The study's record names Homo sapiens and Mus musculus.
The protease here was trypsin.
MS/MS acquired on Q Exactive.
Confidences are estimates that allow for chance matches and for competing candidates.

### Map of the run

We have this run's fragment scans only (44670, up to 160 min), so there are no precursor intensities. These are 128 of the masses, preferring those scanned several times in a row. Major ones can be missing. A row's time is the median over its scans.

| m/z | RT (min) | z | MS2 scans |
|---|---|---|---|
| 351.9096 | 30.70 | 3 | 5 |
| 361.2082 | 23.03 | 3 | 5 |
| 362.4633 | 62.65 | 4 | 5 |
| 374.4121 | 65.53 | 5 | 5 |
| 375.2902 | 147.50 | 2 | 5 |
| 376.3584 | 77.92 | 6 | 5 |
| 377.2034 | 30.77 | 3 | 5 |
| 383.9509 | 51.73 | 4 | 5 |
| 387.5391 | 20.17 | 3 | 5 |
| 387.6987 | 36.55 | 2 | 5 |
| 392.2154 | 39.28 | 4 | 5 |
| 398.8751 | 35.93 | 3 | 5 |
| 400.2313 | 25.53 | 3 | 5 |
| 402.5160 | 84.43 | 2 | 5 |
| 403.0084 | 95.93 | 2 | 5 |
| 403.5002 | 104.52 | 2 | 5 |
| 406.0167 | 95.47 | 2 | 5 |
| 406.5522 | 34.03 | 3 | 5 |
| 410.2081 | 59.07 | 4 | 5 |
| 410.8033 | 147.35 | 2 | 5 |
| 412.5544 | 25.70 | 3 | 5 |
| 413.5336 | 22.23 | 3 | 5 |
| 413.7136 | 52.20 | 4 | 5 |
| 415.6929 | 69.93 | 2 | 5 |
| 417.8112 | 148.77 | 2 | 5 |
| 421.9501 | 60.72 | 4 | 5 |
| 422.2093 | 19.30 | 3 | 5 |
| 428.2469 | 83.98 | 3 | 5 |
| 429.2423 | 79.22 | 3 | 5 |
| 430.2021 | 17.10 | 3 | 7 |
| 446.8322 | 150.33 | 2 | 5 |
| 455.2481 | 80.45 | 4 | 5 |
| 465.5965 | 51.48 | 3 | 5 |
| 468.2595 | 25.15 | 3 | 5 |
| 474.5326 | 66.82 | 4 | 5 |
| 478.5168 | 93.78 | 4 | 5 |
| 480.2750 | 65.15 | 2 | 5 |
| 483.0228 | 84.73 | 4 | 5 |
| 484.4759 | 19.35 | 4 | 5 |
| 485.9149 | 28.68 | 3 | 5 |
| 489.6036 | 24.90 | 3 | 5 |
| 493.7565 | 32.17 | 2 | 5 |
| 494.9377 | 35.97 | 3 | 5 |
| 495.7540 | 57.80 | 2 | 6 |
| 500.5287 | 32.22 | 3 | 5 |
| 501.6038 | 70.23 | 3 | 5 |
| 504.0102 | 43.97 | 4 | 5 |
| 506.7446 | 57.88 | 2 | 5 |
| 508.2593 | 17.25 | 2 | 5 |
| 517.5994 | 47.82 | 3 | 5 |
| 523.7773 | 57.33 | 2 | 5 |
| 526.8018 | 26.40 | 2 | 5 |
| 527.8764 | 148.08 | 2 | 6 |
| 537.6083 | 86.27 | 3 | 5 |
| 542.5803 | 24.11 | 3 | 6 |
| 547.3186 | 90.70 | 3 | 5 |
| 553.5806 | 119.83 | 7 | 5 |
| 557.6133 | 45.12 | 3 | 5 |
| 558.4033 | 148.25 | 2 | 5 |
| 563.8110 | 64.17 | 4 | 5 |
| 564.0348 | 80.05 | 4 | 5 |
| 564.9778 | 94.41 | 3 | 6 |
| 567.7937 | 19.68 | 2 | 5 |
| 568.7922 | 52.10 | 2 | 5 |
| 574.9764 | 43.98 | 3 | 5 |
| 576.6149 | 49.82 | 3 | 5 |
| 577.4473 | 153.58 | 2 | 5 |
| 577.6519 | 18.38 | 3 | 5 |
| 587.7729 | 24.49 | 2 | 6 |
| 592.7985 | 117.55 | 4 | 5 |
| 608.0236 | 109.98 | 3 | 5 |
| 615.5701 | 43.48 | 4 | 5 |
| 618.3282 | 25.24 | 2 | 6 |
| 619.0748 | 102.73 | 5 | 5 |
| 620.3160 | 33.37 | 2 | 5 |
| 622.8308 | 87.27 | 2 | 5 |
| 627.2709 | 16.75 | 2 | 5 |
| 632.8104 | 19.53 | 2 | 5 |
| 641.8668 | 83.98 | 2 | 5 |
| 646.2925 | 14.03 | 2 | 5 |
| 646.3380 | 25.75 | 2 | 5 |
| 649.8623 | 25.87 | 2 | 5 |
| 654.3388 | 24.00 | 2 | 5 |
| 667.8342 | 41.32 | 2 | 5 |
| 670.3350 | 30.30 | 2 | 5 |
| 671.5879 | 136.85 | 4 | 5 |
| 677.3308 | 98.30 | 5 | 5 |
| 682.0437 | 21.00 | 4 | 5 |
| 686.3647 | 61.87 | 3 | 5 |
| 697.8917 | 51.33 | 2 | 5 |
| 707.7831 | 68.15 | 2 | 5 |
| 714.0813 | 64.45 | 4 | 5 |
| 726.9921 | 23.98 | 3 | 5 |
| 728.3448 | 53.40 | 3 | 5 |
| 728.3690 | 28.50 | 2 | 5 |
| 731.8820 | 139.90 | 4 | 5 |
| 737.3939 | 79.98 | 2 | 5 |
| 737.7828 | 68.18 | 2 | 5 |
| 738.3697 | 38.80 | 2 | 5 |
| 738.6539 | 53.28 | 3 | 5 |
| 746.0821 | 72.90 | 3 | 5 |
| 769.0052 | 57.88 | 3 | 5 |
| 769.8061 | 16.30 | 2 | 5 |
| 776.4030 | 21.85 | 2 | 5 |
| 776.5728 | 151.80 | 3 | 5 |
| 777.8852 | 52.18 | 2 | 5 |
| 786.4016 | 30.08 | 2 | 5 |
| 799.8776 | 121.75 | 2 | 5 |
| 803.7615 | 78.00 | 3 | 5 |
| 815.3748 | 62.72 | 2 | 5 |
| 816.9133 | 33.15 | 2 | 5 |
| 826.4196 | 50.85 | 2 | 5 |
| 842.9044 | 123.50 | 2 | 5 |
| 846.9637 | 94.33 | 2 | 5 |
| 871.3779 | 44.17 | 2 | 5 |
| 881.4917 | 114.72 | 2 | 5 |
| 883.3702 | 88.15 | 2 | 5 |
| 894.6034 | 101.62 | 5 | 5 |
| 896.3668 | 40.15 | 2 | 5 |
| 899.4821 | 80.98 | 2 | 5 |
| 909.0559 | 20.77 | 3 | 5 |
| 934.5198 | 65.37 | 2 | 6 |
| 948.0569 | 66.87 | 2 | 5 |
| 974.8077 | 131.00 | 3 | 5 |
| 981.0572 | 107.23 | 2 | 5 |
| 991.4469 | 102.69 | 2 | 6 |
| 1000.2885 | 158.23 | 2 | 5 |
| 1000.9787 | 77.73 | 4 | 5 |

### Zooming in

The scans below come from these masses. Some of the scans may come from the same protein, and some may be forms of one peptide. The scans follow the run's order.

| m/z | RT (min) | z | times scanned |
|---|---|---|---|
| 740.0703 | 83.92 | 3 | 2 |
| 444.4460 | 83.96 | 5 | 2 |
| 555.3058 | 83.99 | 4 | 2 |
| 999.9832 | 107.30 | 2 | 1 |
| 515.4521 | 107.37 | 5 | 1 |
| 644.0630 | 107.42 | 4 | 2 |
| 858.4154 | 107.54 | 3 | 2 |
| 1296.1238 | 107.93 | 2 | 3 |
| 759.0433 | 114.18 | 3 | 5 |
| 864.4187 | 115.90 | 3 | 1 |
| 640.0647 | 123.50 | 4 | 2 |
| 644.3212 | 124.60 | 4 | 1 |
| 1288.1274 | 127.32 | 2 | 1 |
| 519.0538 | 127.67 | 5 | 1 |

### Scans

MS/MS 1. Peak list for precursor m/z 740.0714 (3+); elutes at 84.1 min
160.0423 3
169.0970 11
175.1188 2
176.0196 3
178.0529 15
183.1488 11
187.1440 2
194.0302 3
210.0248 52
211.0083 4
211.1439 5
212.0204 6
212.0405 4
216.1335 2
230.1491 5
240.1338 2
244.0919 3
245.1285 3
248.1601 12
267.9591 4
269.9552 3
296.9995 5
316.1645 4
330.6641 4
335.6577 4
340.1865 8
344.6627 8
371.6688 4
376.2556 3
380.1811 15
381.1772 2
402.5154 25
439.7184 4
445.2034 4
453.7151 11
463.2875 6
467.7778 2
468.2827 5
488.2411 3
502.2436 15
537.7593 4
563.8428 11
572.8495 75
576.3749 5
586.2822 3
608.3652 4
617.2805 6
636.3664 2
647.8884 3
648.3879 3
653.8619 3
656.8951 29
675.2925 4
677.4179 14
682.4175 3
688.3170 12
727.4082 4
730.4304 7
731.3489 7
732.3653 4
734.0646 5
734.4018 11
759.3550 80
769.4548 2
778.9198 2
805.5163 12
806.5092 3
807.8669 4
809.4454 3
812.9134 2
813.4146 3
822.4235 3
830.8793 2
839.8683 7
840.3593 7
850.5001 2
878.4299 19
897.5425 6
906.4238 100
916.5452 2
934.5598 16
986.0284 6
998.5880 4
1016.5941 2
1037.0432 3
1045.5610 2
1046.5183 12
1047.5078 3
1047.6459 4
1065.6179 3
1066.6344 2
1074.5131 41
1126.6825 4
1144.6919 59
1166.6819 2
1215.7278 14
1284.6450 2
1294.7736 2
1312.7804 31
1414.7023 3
Putative peptide: C(cam)RVNSAAFPAPIEKTISKTK
Reliability: near certain, 99%
Matched peaks:
m/z 169.0970: internal PA
m/z 183.1488: internal PI-CO
m/z 211.1439: internal PI
m/z 216.1335: internal SK
m/z 230.1491: y2-H2O
m/z 245.1285: internal FP
m/z 248.1601: y2
m/z 316.1645: internal AFP
m/z 335.6577: b6-H2O++
m/z 340.1865: internal PIE
m/z 344.6627: b6++
m/z 371.6688: b7-NH3++
m/z 376.2556: y3
m/z 380.1811: b7++
m/z 445.2034: b8-NH3++
m/z 453.7151: b8++
m/z 463.2875: y4
m/z 467.7778: y8++
m/z 468.2827: internal PIEK
m/z 502.2436: b9++
m/z 537.7593: b10++
m/z 563.8428: y10-H2O++
m/z 572.8495: y10++
m/z 576.3749: y5
m/z 586.2822: b11++
m/z 608.3652: y11++
m/z 617.2805: b5
m/z 636.3664: internal PAPIEK
m/z 647.8884: y12-H2O++
m/z 648.3879: y12-NH3++
m/z 656.8951: y12++
m/z 677.4179: y6
m/z 688.3170: b6
m/z 730.4304: y13++
m/z 734.0646: precursor-H2O+++
m/z 734.4018: precursor-NH3+++
m/z 759.3550: b7
m/z 805.5163: y7
m/z 812.9134: b15-H2O++
m/z 813.4146: b15-NH3++
m/z 878.4299: a8
m/z 906.4238: b8
m/z 916.5452: y8-H2O
m/z 934.5598: y8
m/z 986.0284: b18++
m/z 1046.5183: a10
m/z 1047.6459: y9
m/z 1074.5131: b10
m/z 1126.6825: y10-H2O
m/z 1144.6919: y10
m/z 1215.7278: y11
m/z 1284.6450: b12
m/z 1294.7736: y12-H2O
m/z 1312.7804: y12

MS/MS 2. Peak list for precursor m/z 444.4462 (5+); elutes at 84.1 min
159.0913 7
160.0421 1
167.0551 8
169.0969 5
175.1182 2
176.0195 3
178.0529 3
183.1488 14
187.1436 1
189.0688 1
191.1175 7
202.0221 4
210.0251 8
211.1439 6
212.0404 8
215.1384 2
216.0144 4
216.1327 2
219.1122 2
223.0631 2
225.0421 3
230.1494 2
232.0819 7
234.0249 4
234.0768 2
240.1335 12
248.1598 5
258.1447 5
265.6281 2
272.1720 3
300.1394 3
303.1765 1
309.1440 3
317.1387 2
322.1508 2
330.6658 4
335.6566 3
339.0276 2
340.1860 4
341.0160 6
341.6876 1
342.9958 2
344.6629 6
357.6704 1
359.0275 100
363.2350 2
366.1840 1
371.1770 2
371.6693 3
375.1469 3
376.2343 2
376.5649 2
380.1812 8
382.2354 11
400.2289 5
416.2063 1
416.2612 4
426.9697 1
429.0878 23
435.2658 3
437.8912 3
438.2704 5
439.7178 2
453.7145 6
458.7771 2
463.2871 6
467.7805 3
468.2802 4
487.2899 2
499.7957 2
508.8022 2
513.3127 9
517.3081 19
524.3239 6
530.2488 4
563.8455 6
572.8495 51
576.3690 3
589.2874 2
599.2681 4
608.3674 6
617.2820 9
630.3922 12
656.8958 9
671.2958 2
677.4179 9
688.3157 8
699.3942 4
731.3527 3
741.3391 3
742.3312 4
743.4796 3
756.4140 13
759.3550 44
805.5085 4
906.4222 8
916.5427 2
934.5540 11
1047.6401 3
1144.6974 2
The same neutral mass as scan 1, at another charge and at about the same time. Recurring here: scan 1's y7, y8, y8++, y9, y10, y10++, y11++ and y12++.
Putative peptide: C(cam)RVNSAAFPAPIEKTISKTK
Reliability: near certain, 99%
Matched peaks:
m/z 169.0969: internal PA
m/z 183.1488: internal PI-CO
m/z 187.1436: internal TI-CO
m/z 191.1175: internal AF-CO
m/z 211.1439: internal PI
m/z 215.1384: internal TI
m/z 216.1327: internal SK
m/z 219.1122: internal AF
m/z 230.1494: y2-H2O
m/z 240.1335: internal EK-H2O
m/z 248.1598: y2
m/z 258.1447: internal EK
m/z 265.6281: b4++
m/z 300.1394: b5-H2O++
m/z 309.1440: b5++
m/z 317.1387: b2
m/z 335.6566: b6-H2O++
m/z 340.1860: internal PIE
m/z 344.6629: b6++
m/z 371.1770: b7-H2O++
m/z 371.6693: b7-NH3++
m/z 380.1812: b7++
m/z 382.2354: y10+++
m/z 416.2063: b3
m/z 453.7145: b8++
m/z 458.7771: y8-H2O++
m/z 463.2871: y4
m/z 467.7805: y8++
m/z 468.2802: internal PIEK
m/z 487.2899: y13+++
m/z 524.3239: y9++
m/z 530.2488: b4
m/z 563.8455: y10-H2O++
m/z 572.8495: y10++
m/z 576.3690: y5
m/z 589.2874: a5
m/z 599.2681: b5-H2O
m/z 608.3674: y11++
m/z 617.2820: b5
m/z 656.8958: y12++
m/z 671.2958: b6-NH3
m/z 677.4179: y6
m/z 688.3157: b6
m/z 741.3391: b7-H2O
m/z 742.3312: b7-NH3
m/z 759.3550: b7
m/z 805.5085: y7
m/z 906.4222: b8
m/z 916.5427: y8-H2O
m/z 934.5540: y8
m/z 1047.6401: y9
m/z 1144.6974: y10

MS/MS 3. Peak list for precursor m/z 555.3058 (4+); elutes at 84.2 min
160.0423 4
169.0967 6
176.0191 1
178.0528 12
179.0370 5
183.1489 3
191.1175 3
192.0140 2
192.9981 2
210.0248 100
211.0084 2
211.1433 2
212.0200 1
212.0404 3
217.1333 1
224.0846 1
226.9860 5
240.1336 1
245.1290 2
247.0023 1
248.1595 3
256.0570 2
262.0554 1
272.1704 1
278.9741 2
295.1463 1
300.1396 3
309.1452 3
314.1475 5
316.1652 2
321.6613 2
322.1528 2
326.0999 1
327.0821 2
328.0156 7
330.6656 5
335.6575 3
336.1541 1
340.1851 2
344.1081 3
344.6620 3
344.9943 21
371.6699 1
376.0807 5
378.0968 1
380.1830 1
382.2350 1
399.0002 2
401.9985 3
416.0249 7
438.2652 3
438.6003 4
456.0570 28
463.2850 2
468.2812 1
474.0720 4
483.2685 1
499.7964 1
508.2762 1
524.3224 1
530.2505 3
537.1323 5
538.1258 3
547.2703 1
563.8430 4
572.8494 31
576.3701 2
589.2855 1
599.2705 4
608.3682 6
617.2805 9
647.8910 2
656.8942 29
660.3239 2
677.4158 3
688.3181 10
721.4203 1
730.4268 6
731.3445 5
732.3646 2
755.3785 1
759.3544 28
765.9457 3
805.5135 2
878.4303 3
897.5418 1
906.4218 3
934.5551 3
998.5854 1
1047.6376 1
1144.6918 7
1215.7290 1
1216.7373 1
Same neutral mass as scan 2, at another charge and at about the same time. The peaks in common include that scan's y8, y9, y9++, y10, y10++, y10+++, y11++ and y12++.
Putative peptide: C(cam)RVNSAAFPAPIEKTISKTK
Reliability: near certain, 99%
Matched peaks:
m/z 248.1595: y2
m/z 300.1396: b5-H2O++
m/z 309.1452: b5++
m/z 316.1652: internal AFP
m/z 335.6575: b6-H2O++
m/z 340.1851: internal PIE
m/z 344.6620: b6++
m/z 371.6699: b7-NH3++
m/z 380.1830: b7++
m/z 382.2350: y10+++
m/z 438.2652: y12+++
m/z 438.6003: y12+++ isotope
m/z 463.2850: y4
m/z 468.2812: internal PIEK
m/z 508.2762: internal PAPIE
m/z 524.3224: y9++
m/z 530.2505: b4
m/z 563.8430: y10-H2O++
m/z 572.8494: y10++
m/z 576.3701: y5
m/z 589.2855: a5
m/z 599.2705: b5-H2O
m/z 608.3682: y11++
m/z 617.2805: b5
m/z 647.8910: y12-H2O++
m/z 656.8942: y12++
m/z 660.3239: a6
m/z 677.4158: y6
m/z 688.3181: b6
m/z 721.4203: y13-H2O++
m/z 730.4268: y13++
m/z 759.3544: b7
m/z 765.9457: y14++
m/z 805.5135: y7
m/z 878.4303: a8
m/z 906.4218: b8
m/z 934.5551: y8
m/z 1047.6376: y9
m/z 1144.6918: y10
m/z 1215.7290: y11
m/z 1216.7373: y11 isotope

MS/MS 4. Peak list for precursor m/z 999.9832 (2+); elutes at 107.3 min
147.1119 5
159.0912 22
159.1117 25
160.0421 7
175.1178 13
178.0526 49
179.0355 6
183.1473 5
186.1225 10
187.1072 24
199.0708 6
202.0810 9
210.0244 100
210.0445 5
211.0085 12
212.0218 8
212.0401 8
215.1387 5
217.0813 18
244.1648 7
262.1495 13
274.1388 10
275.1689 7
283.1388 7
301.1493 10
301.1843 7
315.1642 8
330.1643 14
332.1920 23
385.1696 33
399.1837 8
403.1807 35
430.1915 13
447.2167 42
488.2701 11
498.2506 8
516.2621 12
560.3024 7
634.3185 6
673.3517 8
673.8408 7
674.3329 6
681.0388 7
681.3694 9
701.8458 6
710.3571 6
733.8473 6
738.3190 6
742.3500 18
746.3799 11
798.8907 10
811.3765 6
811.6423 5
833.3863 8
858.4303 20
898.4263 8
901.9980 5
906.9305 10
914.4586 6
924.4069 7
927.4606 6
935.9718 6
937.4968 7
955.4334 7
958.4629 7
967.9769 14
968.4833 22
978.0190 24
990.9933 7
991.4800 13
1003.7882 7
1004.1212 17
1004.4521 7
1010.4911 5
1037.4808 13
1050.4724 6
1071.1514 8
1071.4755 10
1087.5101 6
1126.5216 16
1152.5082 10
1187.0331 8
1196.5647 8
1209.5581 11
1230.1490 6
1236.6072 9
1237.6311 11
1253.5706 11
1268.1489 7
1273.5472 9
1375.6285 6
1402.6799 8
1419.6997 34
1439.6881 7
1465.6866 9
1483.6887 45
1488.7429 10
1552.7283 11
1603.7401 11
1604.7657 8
Putative peptide: SVSELPIM(ox)HQDWLNGKE
Reliability: near certain, 99%
Matched peaks:
m/z 159.0912: immonium W
m/z 159.1117: a2
m/z 187.1072: b2
m/z 274.1388: b3
m/z 315.1642: y3-H2O
m/z 330.1643: internal SEL
m/z 385.1696: b4-H2O
m/z 403.1807: b4
m/z 430.1915: y4-NH3
m/z 447.2167: y4
m/z 488.2701: a5
m/z 498.2506: b5-H2O
m/z 516.2621: b5
m/z 560.3024: y5
m/z 733.8473: y12-NH3++
m/z 738.3190: internal PIM(ox)HQD
m/z 742.3500: y12++
m/z 746.3799: y6
m/z 798.8907: y13++
m/z 898.4263: y15-NH3++
m/z 906.9305: y15++
m/z 967.9769: precursor-CH4SO++
m/z 968.4833: precursor-CH4SO++ isotope
m/z 1010.4911: b9
m/z 1126.5216: y9
m/z 1209.5581: y10-CH4SO
m/z 1253.5706: b11
m/z 1273.5472: y10
m/z 1419.6997: y12-CH4SO
m/z 1465.6866: y12-H2O
m/z 1483.6887: y12
m/z 1488.7429: b13-CH4SO
m/z 1552.7283: b13

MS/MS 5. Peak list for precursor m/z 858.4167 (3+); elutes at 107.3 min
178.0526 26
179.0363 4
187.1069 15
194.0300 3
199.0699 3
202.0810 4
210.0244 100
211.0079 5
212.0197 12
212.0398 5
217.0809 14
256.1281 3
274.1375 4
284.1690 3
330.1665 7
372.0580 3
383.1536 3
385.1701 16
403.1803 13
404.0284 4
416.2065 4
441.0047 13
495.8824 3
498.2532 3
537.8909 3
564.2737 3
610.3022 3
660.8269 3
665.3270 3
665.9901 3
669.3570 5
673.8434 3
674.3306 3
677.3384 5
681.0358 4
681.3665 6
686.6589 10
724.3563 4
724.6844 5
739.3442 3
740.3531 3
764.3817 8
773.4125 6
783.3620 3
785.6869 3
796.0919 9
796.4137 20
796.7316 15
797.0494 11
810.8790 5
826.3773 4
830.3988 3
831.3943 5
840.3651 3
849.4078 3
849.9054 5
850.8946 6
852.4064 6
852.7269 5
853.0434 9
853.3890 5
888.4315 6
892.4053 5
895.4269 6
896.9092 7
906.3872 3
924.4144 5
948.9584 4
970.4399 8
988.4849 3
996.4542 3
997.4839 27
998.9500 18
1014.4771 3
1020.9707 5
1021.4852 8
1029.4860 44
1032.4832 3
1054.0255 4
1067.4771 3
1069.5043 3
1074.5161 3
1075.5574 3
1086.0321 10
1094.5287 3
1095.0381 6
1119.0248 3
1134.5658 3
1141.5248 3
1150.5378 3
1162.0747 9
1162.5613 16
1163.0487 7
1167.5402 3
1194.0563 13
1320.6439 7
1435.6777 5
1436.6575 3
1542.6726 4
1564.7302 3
Compared with scan 4, this peptide measures about 574.28 Da heavier. Shared peaks include scan 4's b2, b3 and b4. Shifted by that mass, divided by the ion's charge: that scan's y4 to 1021.4852 (y8 here), y5 to 1134.5658 (y9 here), y6 to 1320.6439 (y10 here), y12++ to 1029.4860 (y16++ here), y13++ to 1086.0321 (y17++ here).
Putative peptide: SVSELPIM(ox)HQDWLN(-nh3)GKEFKC(cam)R
Reliability: likely, 70%
Alternatives: something else [long shot, 30%]
Matched peaks:
m/z 187.1069: b2
m/z 256.1281: b3-H2O
m/z 274.1375: b3
m/z 330.1665: internal SEL
m/z 385.1701: b4-H2O
m/z 403.1803: b4
m/z 498.2532: b5-H2O
m/z 610.3022: y4
m/z 660.8269: y10++
m/z 739.3442: y5
m/z 850.8946: y13++
m/z 852.4064: precursor-H2O+++
m/z 852.7269: precursor-NH3+++
m/z 924.4144: y14++
m/z 997.4839: y16-CH4SO++
m/z 1020.9707: y16-NH3++
m/z 1021.4852: y8
m/z 1029.4860: y16++
m/z 1054.0255: y17-CH4SO++
m/z 1086.0321: y17++
m/z 1134.5658: y9
m/z 1141.5248: y18-H2O++
m/z 1150.5378: y18++
m/z 1194.0563: y19++
m/z 1320.6439: y10
m/z 1435.6777: y11

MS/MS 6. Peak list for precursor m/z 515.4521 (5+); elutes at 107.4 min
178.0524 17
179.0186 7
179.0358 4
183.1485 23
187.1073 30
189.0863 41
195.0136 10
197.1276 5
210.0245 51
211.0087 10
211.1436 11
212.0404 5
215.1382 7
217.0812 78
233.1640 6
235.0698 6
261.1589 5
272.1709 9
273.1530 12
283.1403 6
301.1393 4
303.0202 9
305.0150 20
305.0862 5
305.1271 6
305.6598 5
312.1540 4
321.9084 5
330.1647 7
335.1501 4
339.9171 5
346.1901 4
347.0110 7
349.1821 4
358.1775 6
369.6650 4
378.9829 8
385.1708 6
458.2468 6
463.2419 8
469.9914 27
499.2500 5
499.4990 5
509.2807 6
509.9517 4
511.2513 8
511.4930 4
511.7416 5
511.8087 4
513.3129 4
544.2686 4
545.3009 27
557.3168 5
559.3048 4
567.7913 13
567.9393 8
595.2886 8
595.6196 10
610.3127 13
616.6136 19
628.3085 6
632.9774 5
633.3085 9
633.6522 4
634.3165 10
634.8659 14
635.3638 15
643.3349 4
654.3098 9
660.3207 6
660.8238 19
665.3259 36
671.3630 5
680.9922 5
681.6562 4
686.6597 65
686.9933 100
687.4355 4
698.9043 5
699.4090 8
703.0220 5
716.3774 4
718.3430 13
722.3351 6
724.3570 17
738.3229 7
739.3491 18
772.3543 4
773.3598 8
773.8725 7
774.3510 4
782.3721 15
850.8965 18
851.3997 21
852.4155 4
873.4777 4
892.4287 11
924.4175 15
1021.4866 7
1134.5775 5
Compared with scan 4, this peptide measures about 574.27 Da heavier. Shared peaks include that scan's b2. Moved by the same mass: scan 4's y4 to 1021.4866 (y8 here), y5 to 1134.5775 (y9 here).
Putative peptide: SVSELPIM(ox)HQDWLN(-nh3)GKEFKC(cam)R
Reliability: likely, 70%
Alternatives: something else [long shot, 30%]
Matched peaks:
m/z 187.1073: b2
m/z 283.1403: internal N(-nh3)GK
m/z 305.6598: y4++
m/z 312.1540: internal SEL-H2O
m/z 330.1647: internal SEL
m/z 335.1501: y2
m/z 358.1775: internal PIM(ox)
m/z 385.1708: b4-H2O
m/z 463.2419: y3
m/z 511.2513: y8++
m/z 567.7913: y9++
m/z 610.3127: y4
m/z 616.6136: y14+++
m/z 654.3098: y15+++
m/z 660.8238: y10++
m/z 686.6597: y16+++
m/z 686.9933: y16+++ isotope
m/z 718.3430: y11++
m/z 722.3351: y5-NH3
m/z 724.3570: y17+++
m/z 738.3229: internal PIM(ox)HQD
m/z 739.3491: y5
m/z 773.3598: y12-H2O++
m/z 782.3721: y12++
m/z 850.8965: y13++
m/z 851.3997: y13++ isotope
m/z 924.4175: y14++
m/z 1021.4866: y8
m/z 1134.5775: y9

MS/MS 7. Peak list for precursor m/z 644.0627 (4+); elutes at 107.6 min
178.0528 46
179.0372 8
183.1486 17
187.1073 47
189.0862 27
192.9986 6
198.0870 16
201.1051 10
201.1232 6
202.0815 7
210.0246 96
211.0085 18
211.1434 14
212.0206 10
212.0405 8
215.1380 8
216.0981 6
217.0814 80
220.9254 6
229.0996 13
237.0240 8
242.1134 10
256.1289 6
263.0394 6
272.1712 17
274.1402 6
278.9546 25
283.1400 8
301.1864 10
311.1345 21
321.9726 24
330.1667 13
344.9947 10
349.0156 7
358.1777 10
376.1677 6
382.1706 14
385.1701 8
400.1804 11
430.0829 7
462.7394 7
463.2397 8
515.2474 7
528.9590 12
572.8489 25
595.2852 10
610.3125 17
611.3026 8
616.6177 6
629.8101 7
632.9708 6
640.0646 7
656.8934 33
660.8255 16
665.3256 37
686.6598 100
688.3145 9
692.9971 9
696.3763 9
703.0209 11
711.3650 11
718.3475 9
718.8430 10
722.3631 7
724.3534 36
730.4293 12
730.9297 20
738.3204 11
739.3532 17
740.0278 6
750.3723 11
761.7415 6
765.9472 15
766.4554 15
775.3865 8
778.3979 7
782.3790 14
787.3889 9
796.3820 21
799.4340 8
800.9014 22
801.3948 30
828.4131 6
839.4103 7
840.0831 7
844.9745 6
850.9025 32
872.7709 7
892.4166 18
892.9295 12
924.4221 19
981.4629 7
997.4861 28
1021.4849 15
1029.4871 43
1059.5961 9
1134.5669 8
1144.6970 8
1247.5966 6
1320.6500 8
Relative to scan 4, the neutral mass is about 574.27 Da heavier. Recurring here: scan 4's b2 and b3. Moved by the same mass, divided by the ion's charge: scan 4's y4 to 1021.4849 (y8 here), y5 to 1134.5669 (y9 here), y6 to 1320.6500 (y10 here), y12++ to 1029.4871 (y16++ here).
Putative peptide: SVSELPIM(ox)HQDWLN(-nh3)GKEFKC(cam)R
Reliability: likely, 70%
Alternatives: something else [long shot, 30%]
Matched peaks:
m/z 187.1073: b2
m/z 256.1289: b3-H2O
m/z 274.1402: b3
m/z 283.1400: internal N(-nh3)GK
m/z 330.1667: internal SEL
m/z 358.1777: internal PIM(ox)
m/z 385.1701: b4-H2O
m/z 462.7394: y7++
m/z 463.2397: y3
m/z 610.3125: y4
m/z 616.6177: y14+++
m/z 660.8255: y10++
m/z 686.6598: y16+++
m/z 718.3475: y11++
m/z 718.8430: y11++ isotope
m/z 724.3534: y17+++
m/z 738.3204: internal PIM(ox)HQD
m/z 739.3532: y5
m/z 782.3790: y12++
m/z 796.3820: y19+++
m/z 850.9025: y13++
m/z 892.4166: y14-CH4SO++
m/z 924.4221: y14++
m/z 997.4861: y16-CH4SO++
m/z 1021.4849: y8
m/z 1029.4871: y16++
m/z 1134.5669: y9
m/z 1320.6500: y10

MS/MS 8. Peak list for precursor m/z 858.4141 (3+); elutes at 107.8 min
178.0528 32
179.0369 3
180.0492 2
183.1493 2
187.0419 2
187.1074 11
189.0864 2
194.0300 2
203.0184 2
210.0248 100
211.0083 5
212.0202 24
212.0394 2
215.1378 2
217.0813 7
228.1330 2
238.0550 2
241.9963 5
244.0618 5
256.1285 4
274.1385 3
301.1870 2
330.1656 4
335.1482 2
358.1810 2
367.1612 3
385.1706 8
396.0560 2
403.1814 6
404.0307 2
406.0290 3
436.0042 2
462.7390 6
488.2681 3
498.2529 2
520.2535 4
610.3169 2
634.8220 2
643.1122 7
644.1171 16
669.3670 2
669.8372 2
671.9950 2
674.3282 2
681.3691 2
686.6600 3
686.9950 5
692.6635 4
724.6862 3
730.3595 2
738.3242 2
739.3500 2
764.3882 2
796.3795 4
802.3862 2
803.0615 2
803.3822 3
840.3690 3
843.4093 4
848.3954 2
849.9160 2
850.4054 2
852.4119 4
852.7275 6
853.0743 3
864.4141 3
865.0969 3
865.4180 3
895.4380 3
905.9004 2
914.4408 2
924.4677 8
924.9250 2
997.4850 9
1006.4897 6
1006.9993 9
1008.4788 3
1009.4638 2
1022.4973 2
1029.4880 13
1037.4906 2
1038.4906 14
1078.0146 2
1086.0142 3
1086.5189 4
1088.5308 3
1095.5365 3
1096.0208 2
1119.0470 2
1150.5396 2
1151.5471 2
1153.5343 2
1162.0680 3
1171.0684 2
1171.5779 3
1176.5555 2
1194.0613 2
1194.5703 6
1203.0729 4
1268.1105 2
Putative peptide: SVSELPIM(ox)HQDWLN(-nh3)GKEFKC(cam)R
Reliability: long shot, 25%
Alternatives: something else [likely, 75%]
Matched peaks:
m/z 187.1074: b2
m/z 256.1285: b3-H2O
m/z 274.1385: b3
m/z 335.1482: y2
m/z 385.1706: b4-H2O
m/z 403.1814: b4
m/z 462.7390: y7++
m/z 498.2529: b5-H2O
m/z 610.3169: y4
m/z 739.3500: y5
m/z 796.3795: y19+++
m/z 852.4119: precursor-H2O+++
m/z 852.7275: precursor-NH3+++
m/z 924.4677: y7
m/z 997.4850: y16-CH4SO++
m/z 1029.4880: y16++
m/z 1086.0142: y17++
m/z 1086.5189: y17++ isotope
m/z 1150.5396: y18++
m/z 1162.0680: y19-CH4SO++
m/z 1194.0613: y19++
m/z 1194.5703: y19++ isotope

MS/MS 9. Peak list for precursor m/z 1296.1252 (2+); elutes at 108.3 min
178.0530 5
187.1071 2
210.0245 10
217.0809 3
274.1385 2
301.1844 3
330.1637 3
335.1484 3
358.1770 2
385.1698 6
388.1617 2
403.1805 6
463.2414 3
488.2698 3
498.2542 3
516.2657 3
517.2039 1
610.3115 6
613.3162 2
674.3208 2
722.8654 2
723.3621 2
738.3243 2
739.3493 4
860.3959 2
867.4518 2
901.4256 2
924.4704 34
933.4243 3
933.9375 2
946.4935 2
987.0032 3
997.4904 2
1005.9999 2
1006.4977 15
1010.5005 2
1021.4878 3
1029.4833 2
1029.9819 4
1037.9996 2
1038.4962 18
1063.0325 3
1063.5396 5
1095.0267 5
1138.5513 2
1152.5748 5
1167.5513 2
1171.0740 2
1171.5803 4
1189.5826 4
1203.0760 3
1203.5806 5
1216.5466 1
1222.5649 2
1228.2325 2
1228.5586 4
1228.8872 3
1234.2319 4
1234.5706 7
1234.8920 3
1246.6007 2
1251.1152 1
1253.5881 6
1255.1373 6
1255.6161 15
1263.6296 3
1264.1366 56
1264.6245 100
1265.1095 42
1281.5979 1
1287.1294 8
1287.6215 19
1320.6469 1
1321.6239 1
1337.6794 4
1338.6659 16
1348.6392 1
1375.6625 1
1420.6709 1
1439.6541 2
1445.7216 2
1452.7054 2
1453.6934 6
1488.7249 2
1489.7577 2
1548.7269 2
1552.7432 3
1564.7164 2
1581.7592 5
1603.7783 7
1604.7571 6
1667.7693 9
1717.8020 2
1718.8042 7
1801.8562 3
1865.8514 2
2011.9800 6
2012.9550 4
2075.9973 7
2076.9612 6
Against scan 4, the neutral mass is about 592.28 Da heavier. Recurring here: scan 4's b2, b3, b4, b5, b9, b11 and b13. Moved by the same mass: scan 4's y5 to 1152.5748 (y9 here), y6 to 1338.6659 (y10 here), y9 to 1718.8042 (y13 here), y10 to 1865.8514 (y14 here), y12 to 2075.9973 (y16 here).
Putative peptide: SVSELPIM(ox)HQDWLN(deam)GKEFKC(cam)R
Reliability: near certain, 98%
Matched peaks:
m/z 187.1071: b2
m/z 274.1385: b3
m/z 330.1637: internal SEL
m/z 335.1484: y2
m/z 358.1770: internal PIM(ox)
m/z 385.1698: b4-H2O
m/z 403.1805: b4
m/z 463.2414: y3
m/z 488.2698: a5
m/z 498.2542: b5-H2O
m/z 516.2657: b5
m/z 610.3115: y4
m/z 613.3162: b6
m/z 738.3243: internal PIM(ox)HQD
m/z 739.3493: y5
m/z 867.4518: y6
m/z 901.4256: y14-CH4SO++
m/z 924.4704: y7
m/z 933.4243: y14++
m/z 946.4935: b9-CH4SO
m/z 1006.4977: y16-CH4SO++
m/z 1010.5005: b9
m/z 1021.4878: y8-H2O
m/z 1029.4833: y16-H2O++
m/z 1029.9819: y16-NH3++
m/z 1038.4962: y16++
m/z 1063.0325: y17-CH4SO++
m/z 1063.5396: y17-CH4SO++ isotope
m/z 1095.0267: y17++
m/z 1138.5513: b10
m/z 1152.5748: y9
m/z 1171.0740: y19-CH4SO++
m/z 1171.5803: y19-CH4SO++ isotope
m/z 1189.5826: b11-CH4SO
m/z 1203.0760: y19++
m/z 1203.5806: y19++ isotope
m/z 1253.5881: b11
m/z 1287.1294: precursor-H2O++
m/z 1287.6215: precursor-NH3++
m/z 1320.6469: y10-H2O
m/z 1321.6239: y10-NH3
m/z 1338.6659: y10
m/z 1375.6625: b12-CH4SO
m/z 1439.6541: b12
m/z 1453.6934: y11
m/z 1552.7432: b13
m/z 1564.7164: y12-NH3
m/z 1581.7592: y12
m/z 1603.7783: b14-CH4SO
m/z 1667.7693: b14
m/z 1718.8042: y13
m/z 1865.8514: y14
m/z 2011.9800: y16-CH4SO
m/z 2075.9973: y16

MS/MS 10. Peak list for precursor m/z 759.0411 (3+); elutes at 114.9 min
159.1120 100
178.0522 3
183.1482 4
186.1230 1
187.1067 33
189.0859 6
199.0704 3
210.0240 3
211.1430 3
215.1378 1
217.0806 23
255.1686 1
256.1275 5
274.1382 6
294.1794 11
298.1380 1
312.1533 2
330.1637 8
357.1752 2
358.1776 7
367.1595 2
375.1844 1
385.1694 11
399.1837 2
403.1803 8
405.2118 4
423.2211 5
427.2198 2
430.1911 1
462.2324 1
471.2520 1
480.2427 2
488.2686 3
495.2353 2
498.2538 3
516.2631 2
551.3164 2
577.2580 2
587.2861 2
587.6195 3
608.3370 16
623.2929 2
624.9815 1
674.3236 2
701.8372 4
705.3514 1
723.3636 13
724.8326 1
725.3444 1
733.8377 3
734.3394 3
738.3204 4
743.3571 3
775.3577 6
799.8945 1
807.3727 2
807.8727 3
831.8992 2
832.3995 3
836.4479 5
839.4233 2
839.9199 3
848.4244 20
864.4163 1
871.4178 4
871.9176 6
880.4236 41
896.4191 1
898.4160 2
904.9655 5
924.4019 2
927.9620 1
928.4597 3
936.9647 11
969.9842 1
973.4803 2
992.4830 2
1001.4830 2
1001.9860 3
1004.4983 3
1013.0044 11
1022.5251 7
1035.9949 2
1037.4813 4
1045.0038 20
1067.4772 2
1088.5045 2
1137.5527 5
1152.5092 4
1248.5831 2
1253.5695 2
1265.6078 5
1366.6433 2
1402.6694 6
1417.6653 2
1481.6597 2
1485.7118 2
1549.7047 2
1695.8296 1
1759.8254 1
Compared with scan 9, the neutral mass is about 316.13 Da lighter. Shared peaks include scan 9's b2, b3, b4, b5 and b11. Shifted by that mass: that scan's y4 to 294.1794 (y2 here), y5 to 423.2211 (y3 here), y6 to 551.3164 (y4 here), y7 to 608.3370 (y5 here), y9 to 836.4479 (y7 here).
Putative peptide: SVSELPIM(ox)HQDWLN(deam)GKEFK
Reliability: near certain, 98%
Matched peaks:
m/z 159.1120: a2
m/z 183.1482: internal LP-CO
m/z 186.1230: internal GK
m/z 187.1067: b2
m/z 189.0859: internal SE-CO
m/z 199.0704: internal SE-H2O
m/z 211.1430: internal LP
m/z 217.0806: internal SE
m/z 256.1275: b3-H2O
m/z 274.1382: b3
m/z 294.1794: y2
m/z 312.1533: internal SEL-H2O
m/z 330.1637: internal SEL
m/z 358.1776: internal PIM(ox)
m/z 375.1844: a4
m/z 385.1694: b4-H2O
m/z 403.1803: b4
m/z 405.2118: y3-H2O
m/z 423.2211: y3
m/z 427.2198: internal SELP
m/z 430.1911: internal N(deam)GKE
m/z 462.2324: internal GKEF
m/z 488.2686: a5
m/z 495.2353: internal PIM(ox)H
m/z 498.2538: b5-H2O
m/z 516.2631: b5
m/z 551.3164: y4
m/z 608.3370: y5
m/z 623.2929: internal PIM(ox)HQ
m/z 701.8372: y11++
m/z 705.3514: y6-H2O
m/z 723.3636: y6
m/z 738.3204: internal PIM(ox)HQD
m/z 743.3571: y12-CH4SO++
m/z 775.3577: y12++
m/z 799.8945: y13-CH4SO++
m/z 831.8992: y13++
m/z 832.3995: y13++ isotope
m/z 836.4479: y7
m/z 848.4244: y14-CH4SO++
m/z 871.4178: y14-H2O++
m/z 871.9176: y14-NH3++
m/z 880.4236: y14++
m/z 904.9655: y15-CH4SO++
m/z 927.9620: y15-H2O++
m/z 928.4597: y15-NH3++
m/z 936.9647: y15++
m/z 992.4830: b9-H2O
m/z 1001.4830: y16++
m/z 1001.9860: y16++ isotope
m/z 1013.0044: y17-CH4SO++
m/z 1022.5251: y8
m/z 1035.9949: y17-H2O++
m/z 1045.0038: y17++
m/z 1137.5527: y9
m/z 1248.5831: y10-NH3
m/z 1253.5695: b11
m/z 1265.6078: y10
m/z 1402.6694: y11
m/z 1485.7118: y12-CH4SO
m/z 1549.7047: y12
m/z 1695.8296: y14-CH4SO
m/z 1759.8254: y14

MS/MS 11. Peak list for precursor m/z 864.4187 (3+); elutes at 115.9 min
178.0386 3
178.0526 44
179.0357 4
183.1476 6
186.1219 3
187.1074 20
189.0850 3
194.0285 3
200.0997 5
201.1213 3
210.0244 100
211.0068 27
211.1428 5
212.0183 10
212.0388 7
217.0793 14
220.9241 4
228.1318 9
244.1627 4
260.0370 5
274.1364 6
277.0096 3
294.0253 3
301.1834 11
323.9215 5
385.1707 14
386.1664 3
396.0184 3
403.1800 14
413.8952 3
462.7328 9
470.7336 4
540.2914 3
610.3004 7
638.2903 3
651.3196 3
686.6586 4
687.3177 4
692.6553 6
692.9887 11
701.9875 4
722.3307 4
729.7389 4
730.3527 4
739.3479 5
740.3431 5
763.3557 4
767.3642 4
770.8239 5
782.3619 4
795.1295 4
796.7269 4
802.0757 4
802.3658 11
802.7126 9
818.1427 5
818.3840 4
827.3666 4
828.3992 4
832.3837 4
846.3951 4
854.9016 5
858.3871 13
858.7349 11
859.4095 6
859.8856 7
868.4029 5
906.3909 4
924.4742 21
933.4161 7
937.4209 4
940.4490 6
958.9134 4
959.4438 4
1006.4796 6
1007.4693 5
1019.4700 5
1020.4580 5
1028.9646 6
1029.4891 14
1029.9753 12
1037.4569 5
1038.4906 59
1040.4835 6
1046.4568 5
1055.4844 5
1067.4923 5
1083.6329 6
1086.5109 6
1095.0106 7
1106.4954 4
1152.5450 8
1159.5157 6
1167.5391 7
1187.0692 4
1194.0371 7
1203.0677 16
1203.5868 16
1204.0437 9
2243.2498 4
Same neutral mass as scan 9, in a different charge state, but 8 min later. Recurring here: that scan's b4, y4, y5, y7, y14++, y16++, y17++ and y19++.
Putative peptide: SVSELPIM(ox)HQDWLN(deam)GKEFKC(cam)R
Reliability: very likely, 85%
Alternatives: something else [long shot, 15%]
Matched peaks:
m/z 187.1074: b2
m/z 274.1364: b3
m/z 385.1707: b4-H2O
m/z 403.1800: b4
m/z 462.7328: y7++
m/z 610.3004: y4
m/z 722.3307: y5-NH3
m/z 739.3479: y5
m/z 782.3619: y12-H2O++
m/z 858.7349: precursor-NH3+++
m/z 859.8856: y13++
m/z 924.4742: y7
m/z 933.4161: y14++
m/z 1029.4891: y16-H2O++
m/z 1029.9753: y16-NH3++
m/z 1038.4906: y16++
m/z 1086.5109: y17-NH3++
m/z 1095.0106: y17++
m/z 1194.0371: y19-H2O++
m/z 1203.0677: y19++

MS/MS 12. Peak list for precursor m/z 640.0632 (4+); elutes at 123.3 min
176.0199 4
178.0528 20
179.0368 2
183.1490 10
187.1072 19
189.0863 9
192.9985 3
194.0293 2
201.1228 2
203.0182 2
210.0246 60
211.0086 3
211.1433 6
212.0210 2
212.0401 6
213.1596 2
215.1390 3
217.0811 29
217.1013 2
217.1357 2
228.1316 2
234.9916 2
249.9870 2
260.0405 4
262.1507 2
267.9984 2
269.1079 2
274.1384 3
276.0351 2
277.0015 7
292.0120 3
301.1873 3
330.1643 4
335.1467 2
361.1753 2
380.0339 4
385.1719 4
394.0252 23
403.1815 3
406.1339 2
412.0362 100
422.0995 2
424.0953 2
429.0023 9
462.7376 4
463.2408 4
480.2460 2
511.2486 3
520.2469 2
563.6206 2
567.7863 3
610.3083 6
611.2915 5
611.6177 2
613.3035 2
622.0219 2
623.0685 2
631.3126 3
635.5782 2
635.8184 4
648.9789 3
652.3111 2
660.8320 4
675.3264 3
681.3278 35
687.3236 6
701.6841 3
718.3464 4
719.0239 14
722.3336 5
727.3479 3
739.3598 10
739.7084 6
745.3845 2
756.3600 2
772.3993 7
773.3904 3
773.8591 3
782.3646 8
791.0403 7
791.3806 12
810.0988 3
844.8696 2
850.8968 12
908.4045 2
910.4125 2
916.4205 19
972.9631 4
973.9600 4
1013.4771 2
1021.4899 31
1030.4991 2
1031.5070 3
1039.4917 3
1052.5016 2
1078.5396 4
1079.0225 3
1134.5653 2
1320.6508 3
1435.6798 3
Relative to scan 11, this peptide measures about 34.01 Da lighter. Shared peaks include scan 11's b2, b3, b4, y4, y5 and y7++. Moved by the same mass, divided by the ion's charge: scan 11's y14++ to 916.4205.
Putative peptide: SVSELPIMHQDWLN(-nh3)GKEFKC(cam)R
Reliability: likely, 75%
Alternatives: something else [long shot, 25%]
Matched peaks:
m/z 187.1072: b2
m/z 274.1384: b3
m/z 330.1643: internal SEL
m/z 335.1467: y2
m/z 361.1753: y5-H2O++
m/z 385.1719: b4-H2O
m/z 403.1815: b4
m/z 462.7376: y7++
m/z 463.2408: y3
m/z 511.2486: y8++
m/z 567.7863: y9++
m/z 610.3083: y4
m/z 611.2915: y14+++
m/z 635.8184: precursor-NH3++++
m/z 648.9789: y15+++
m/z 652.3111: y10-NH3++
m/z 660.8320: y10++
m/z 681.3278: y16+++
m/z 718.3464: y11++
m/z 719.0239: y17+++
m/z 722.3336: y5-NH3
m/z 739.3598: y5
m/z 773.8591: y12-NH3++
m/z 782.3646: y12++
m/z 791.0403: y19+++
m/z 791.3806: y19+++ isotope
m/z 850.8968: y13++
m/z 916.4205: y14++
m/z 972.9631: y15++
m/z 1021.4899: y8
m/z 1039.4917: b18-NH3++
m/z 1134.5653: y9
m/z 1320.6508: y10
m/z 1435.6798: y11

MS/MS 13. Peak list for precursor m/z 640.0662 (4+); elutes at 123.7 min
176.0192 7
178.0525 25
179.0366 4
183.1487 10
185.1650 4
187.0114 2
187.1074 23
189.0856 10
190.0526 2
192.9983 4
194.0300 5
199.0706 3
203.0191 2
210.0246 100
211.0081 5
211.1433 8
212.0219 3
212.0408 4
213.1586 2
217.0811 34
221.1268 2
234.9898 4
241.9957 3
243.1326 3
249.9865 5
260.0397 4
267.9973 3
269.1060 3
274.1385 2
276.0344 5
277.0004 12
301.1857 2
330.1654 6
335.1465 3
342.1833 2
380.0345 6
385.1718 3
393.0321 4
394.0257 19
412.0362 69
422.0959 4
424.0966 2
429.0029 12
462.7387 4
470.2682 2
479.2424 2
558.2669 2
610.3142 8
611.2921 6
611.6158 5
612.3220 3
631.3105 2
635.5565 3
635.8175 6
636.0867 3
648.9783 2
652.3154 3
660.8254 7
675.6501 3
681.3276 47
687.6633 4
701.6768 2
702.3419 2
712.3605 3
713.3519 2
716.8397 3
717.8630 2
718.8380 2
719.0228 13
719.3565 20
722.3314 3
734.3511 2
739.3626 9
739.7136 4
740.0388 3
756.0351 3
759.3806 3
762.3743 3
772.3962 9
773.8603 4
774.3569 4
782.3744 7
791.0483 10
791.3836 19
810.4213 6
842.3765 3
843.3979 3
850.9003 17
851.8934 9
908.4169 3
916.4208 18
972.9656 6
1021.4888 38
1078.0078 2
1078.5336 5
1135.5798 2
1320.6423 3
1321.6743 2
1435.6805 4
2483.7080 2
Compared with scan 11, the neutral mass is about 34.00 Da lighter. Recurring here: that scan's b2, b3, y4, y5 and y7++. Shifted by that mass, divided by the ion's charge: scan 11's y14++ to 916.4208.
Putative peptide: SVSELPIMHQDWLN(-nh3)GKEFKC(cam)R
Reliability: likely, 75%
Alternatives: something else [long shot, 25%]
Matched peaks:
m/z 187.1074: b2
m/z 274.1385: b3
m/z 330.1654: internal SEL
m/z 335.1465: y2
m/z 342.1833: internal PIM
m/z 385.1718: b4-H2O
m/z 462.7387: y7++
m/z 479.2424: internal PIMH
m/z 610.3142: y4
m/z 611.2921: y14+++
m/z 635.5565: precursor-H2O++++
m/z 635.8175: precursor-NH3++++
m/z 648.9783: y15+++
m/z 652.3154: y10-NH3++
m/z 660.8254: y10++
m/z 681.3276: y16+++
m/z 719.0228: y17+++
m/z 719.3565: y17+++ isotope
m/z 722.3314: y5-NH3
m/z 739.3626: y5
m/z 773.8603: y12-NH3++
m/z 774.3569: y12-NH3++ isotope
m/z 782.3744: y12++
m/z 791.0483: y19+++
m/z 791.3836: y19+++ isotope
m/z 842.3765: y13-NH3++
m/z 850.9003: y13++
m/z 916.4208: y14++
m/z 972.9656: y15++
m/z 1021.4888: y8
m/z 1320.6423: y10
m/z 1435.6805: y11

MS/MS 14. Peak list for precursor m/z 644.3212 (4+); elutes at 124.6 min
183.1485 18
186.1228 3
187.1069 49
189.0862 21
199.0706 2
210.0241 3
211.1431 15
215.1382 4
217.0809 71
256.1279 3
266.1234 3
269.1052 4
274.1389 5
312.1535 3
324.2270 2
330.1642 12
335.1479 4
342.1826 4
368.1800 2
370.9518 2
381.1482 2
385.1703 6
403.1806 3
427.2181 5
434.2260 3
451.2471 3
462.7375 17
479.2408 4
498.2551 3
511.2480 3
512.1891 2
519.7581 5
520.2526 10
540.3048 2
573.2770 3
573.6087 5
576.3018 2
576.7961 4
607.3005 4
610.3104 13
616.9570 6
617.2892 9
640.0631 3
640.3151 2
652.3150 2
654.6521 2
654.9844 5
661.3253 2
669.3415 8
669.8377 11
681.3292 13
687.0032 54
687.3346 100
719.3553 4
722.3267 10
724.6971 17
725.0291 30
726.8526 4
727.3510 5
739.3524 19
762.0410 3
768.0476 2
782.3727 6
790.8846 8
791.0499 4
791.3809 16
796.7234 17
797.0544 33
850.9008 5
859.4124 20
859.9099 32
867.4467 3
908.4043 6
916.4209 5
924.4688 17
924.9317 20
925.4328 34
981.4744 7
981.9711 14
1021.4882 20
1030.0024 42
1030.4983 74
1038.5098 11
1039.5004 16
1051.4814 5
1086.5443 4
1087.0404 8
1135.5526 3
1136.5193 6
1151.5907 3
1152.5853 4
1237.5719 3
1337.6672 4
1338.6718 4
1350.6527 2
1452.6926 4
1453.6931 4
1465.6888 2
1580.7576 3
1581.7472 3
Compared with scan 11, the neutral mass is about 16.98 Da lighter. Recurring here: scan 11's b2, b3, b4, y4, y5, y7 and y7++. Moved by the same mass, divided by the ion's charge: that scan's y14++ to 924.9317, y16++ to 1030.0024, y17++ to 1086.5443.
Putative peptide: SVSELPIMHQDWLNGKEFKC(cam)R
Reliability: near certain, 99%
Matched peaks:
m/z 183.1485: internal LP-CO
m/z 186.1228: internal GK
m/z 187.1069: b2
m/z 189.0862: internal SE-CO
m/z 199.0706: internal SE-H2O
m/z 211.1431: internal LP
m/z 217.0809: internal SE
m/z 256.1279: b3-H2O
m/z 266.1234: internal HQ
m/z 269.1052: internal MH
m/z 274.1389: b3
m/z 312.1535: internal SEL-H2O
m/z 324.2270: internal LPI
m/z 330.1642: internal SEL
m/z 335.1479: y2
m/z 342.1826: internal PIM
m/z 381.1482: internal HQD
m/z 385.1703: b4-H2O
m/z 403.1806: b4
m/z 427.2181: internal SELP
m/z 434.2260: y6++
m/z 462.7375: y7++
m/z 479.2408: internal PIMH
m/z 498.2551: b5-H2O
m/z 511.2480: y8-NH3++
m/z 512.1891: internal MHQD
m/z 519.7581: y8++
m/z 573.2770: y13+++
m/z 573.6087: y13+++ isotope
m/z 576.3018: y9++
m/z 607.3005: internal PIMHQ
m/z 610.3104: y4
m/z 616.9570: y14+++
m/z 617.2892: y14+++ isotope
m/z 640.0631: precursor-NH3++++
m/z 640.3151: precursor-NH3++++ isotope
m/z 654.6521: y15+++
m/z 654.9844: y15+++ isotope
m/z 669.3415: y10++
m/z 669.8377: y10++ isotope
m/z 687.0032: y16+++
m/z 687.3346: y16+++ isotope
m/z 722.3267: y5-NH3
m/z 724.6971: y17+++
m/z 725.0291: y17+++ isotope
m/z 726.8526: y11++
m/z 727.3510: y11++ isotope
m/z 739.3524: y5
m/z 782.3727: y12-NH3++
m/z 790.8846: y12++
m/z 796.7234: y19+++
m/z 797.0544: y19+++ isotope
m/z 850.9008: y13-NH3++
m/z 859.4124: y13++
m/z 859.9099: y13++ isotope
m/z 867.4467: y6
m/z 916.4209: y14-NH3++
m/z 924.4688: y7
m/z 924.9317: y14++
m/z 925.4328: y14++ isotope
m/z 981.4744: y15++
m/z 981.9711: y15++ isotope
m/z 1021.4882: y8-NH3
m/z 1030.0024: y16++
m/z 1030.4983: y16++ isotope
m/z 1038.5098: y8
m/z 1086.5443: y17++
m/z 1087.0404: y17++ isotope
m/z 1151.5907: y9
m/z 1152.5853: y9 isotope
m/z 1337.6672: y10
m/z 1338.6718: y10 isotope
m/z 1452.6926: y11
m/z 1453.6931: y11 isotope
m/z 1580.7576: y12

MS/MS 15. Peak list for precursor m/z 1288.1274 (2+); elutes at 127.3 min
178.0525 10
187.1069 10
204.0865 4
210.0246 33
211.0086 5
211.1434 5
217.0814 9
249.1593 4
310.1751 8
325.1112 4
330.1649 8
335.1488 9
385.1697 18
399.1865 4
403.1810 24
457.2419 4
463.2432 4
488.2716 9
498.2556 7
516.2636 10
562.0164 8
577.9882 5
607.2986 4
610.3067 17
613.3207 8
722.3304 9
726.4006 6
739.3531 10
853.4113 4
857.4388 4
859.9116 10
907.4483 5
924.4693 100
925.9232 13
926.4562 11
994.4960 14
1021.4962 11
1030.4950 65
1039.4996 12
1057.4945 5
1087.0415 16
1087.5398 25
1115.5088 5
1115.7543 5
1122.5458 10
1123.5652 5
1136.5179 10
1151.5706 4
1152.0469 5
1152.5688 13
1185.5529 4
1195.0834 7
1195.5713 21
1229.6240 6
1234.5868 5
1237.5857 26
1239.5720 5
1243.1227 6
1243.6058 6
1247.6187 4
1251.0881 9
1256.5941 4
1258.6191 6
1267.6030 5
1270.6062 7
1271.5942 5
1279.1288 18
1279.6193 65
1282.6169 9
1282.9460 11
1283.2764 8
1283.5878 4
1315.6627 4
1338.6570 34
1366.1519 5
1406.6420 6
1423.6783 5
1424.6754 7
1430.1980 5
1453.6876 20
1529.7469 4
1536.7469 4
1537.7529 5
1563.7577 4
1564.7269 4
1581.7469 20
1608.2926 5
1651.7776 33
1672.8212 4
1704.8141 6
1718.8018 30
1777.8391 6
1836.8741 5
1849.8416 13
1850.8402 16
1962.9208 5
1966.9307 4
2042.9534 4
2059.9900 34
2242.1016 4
Relative to scan 14, the neutral mass is about 0.98 Da heavier. Recurring here: scan 14's b2, b4, y2, y4, y5 and y7. Moved by the same mass: that scan's y8 to 1039.4996, y9 to 1152.5688, y10 to 1338.6570, y11 to 1453.6876, y12 to 1581.7469.
Putative peptide: SVSELPIMHQDWLN(deam)GKEFKC(cam)R
Reliability: near certain, 99%
Matched peaks:
m/z 187.1069: b2
m/z 211.1434: internal LP
m/z 217.0814: internal SE
m/z 330.1649: internal SEL
m/z 335.1488: y2
m/z 385.1697: b4-H2O
m/z 403.1810: b4
m/z 463.2432: y3
m/z 488.2716: a5
m/z 498.2556: b5-H2O
m/z 516.2636: b5
m/z 607.2986: internal PIMHQ
m/z 610.3067: y4
m/z 613.3207: b6
m/z 722.3304: y5-NH3
m/z 726.4006: b7
m/z 739.3531: y5
m/z 857.4388: b8
m/z 859.9116: y13++
m/z 907.4483: y7-NH3
m/z 924.4693: y7
m/z 994.4960: b9
m/z 1021.4962: y8-H2O
m/z 1030.4950: y16++
m/z 1039.4996: y8
m/z 1087.0415: y17++
m/z 1087.5398: y17++ isotope
m/z 1122.5458: b10
m/z 1151.5706: y18++
m/z 1152.5688: y9
m/z 1195.0834: y19++
m/z 1237.5857: b11
m/z 1279.1288: precursor-H2O++
m/z 1279.6193: precursor-NH3++
m/z 1338.6570: y10
m/z 1406.6420: b12-NH3
m/z 1423.6783: b12
m/z 1424.6754: b12 isotope
m/z 1453.6876: y11
m/z 1536.7469: b13
m/z 1537.7529: b13 isotope
m/z 1564.7269: y12-NH3
m/z 1581.7469: y12
m/z 1651.7776: b14
m/z 1718.8018: y13
m/z 1836.8741: b16
m/z 1849.8416: y14
m/z 1850.8402: y14 isotope
m/z 1962.9208: y15
m/z 2042.9534: y16-NH3
m/z 2059.9900: y16

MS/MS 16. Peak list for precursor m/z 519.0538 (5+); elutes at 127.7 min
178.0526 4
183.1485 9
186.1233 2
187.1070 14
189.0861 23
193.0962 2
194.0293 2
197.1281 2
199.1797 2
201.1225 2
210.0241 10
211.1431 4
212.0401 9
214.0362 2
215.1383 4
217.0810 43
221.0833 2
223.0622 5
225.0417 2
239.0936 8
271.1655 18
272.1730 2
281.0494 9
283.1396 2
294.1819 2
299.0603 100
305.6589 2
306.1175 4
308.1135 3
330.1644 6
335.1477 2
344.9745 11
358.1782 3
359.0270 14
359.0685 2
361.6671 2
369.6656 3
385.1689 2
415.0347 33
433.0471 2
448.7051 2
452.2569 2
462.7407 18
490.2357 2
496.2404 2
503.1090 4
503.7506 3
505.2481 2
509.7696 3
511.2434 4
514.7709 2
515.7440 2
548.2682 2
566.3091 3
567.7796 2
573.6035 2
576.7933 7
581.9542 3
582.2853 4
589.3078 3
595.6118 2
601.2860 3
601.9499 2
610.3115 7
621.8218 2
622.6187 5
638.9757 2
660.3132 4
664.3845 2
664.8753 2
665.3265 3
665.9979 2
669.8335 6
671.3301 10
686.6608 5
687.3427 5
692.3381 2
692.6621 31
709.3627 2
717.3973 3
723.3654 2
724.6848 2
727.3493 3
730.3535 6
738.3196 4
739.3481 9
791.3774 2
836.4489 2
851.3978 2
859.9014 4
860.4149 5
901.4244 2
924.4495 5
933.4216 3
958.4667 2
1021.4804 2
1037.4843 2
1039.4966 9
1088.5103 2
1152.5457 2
Same neutral mass as scan 11, at another charge, but 12 min later. The peaks in common include scan 11's b2, y4, y5, y7++, y13++ and y14++.
Putative peptide: SVSELPIM(ox)HQDWLN(deam)GKEFKC(cam)R
Reliability: very likely, 95%
Matched peaks:
m/z 187.1070: b2
m/z 305.6589: y4++
m/z 330.1644: internal SEL
m/z 335.1477: y2
m/z 358.1782: internal PIM(ox)
m/z 361.6671: y5-NH3++
m/z 385.1689: b4-H2O
m/z 462.7407: y7++
m/z 511.2434: y8-H2O++
m/z 567.7796: y9-H2O++
m/z 573.6035: y13+++
m/z 576.7933: y9++
m/z 610.3115: y4
m/z 622.6187: y14+++
m/z 660.3132: y15+++
m/z 669.8335: y10++
m/z 692.6621: y16+++
m/z 727.3493: y11++
m/z 730.3535: y17+++
m/z 738.3196: internal PIM(ox)HQD
m/z 739.3481: y5
m/z 791.3774: y12++
m/z 851.3978: y13-NH3++
m/z 859.9014: y13++
m/z 901.4244: y14-CH4SO++
m/z 933.4216: y14++
m/z 1021.4804: y8-H2O
m/z 1039.4966: y8

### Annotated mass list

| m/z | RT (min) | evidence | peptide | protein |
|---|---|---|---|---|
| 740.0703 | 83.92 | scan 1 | C(cam)RVNSAAFPAPIEKTISKTK | Ighg1 |
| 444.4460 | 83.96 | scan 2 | C(cam)RVNSAAFPAPIEKTISKTK | Ighg1 |
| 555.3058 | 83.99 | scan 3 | C(cam)RVNSAAFPAPIEKTISKTK | Ighg1 |
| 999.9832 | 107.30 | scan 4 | SVSELPIM(ox)HQDWLNGKE | Ighg1 |
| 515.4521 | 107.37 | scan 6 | SVSELPIM(ox)HQDWLN(-nh3)GKEFKC(cam)R (uncertain) | Ighg1, if the peptide is right |
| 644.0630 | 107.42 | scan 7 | SVSELPIM(ox)HQDWLN(-nh3)GKEFKC(cam)R (uncertain) | Ighg1, if the peptide is right |
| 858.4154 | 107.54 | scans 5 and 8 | SVSELPIM(ox)HQDWLN(-nh3)GKEFKC(cam)R (uncertain) | Ighg1, if the peptide is right |
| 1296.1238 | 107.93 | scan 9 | SVSELPIM(ox)HQDWLN(deam)GKEFKC(cam)R | Ighg1 |
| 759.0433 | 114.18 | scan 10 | SVSELPIM(ox)HQDWLN(deam)GKEFK | Ighg1 |
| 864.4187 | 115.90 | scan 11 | SVSELPIM(ox)HQDWLN(deam)GKEFKC(cam)R | Ighg1 |
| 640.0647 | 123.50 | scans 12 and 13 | SVSELPIMHQDWLN(-nh3)GKEFKC(cam)R (uncertain) | Ighg1, if the peptide is right |
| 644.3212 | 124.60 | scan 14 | SVSELPIMHQDWLNGKEFKC(cam)R | Ighg1 |
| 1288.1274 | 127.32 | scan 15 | SVSELPIMHQDWLN(deam)GKEFKC(cam)R | Ighg1 |
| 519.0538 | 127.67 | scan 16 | SVSELPIM(ox)HQDWLN(deam)GKEFKC(cam)R | Ighg1 |

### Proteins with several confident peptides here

- Scans 1, 2, 3, 4, 9, 10, 11, 14, 15 and 16: 4 peptides of Ig gamma-1 chain C region secreted form (Ighg1, P01868, Mus musculus). These scans cover residues 179-217 of its 324 residues. Scans 5, 6, 7, 8, 12 and 13 may belong here too.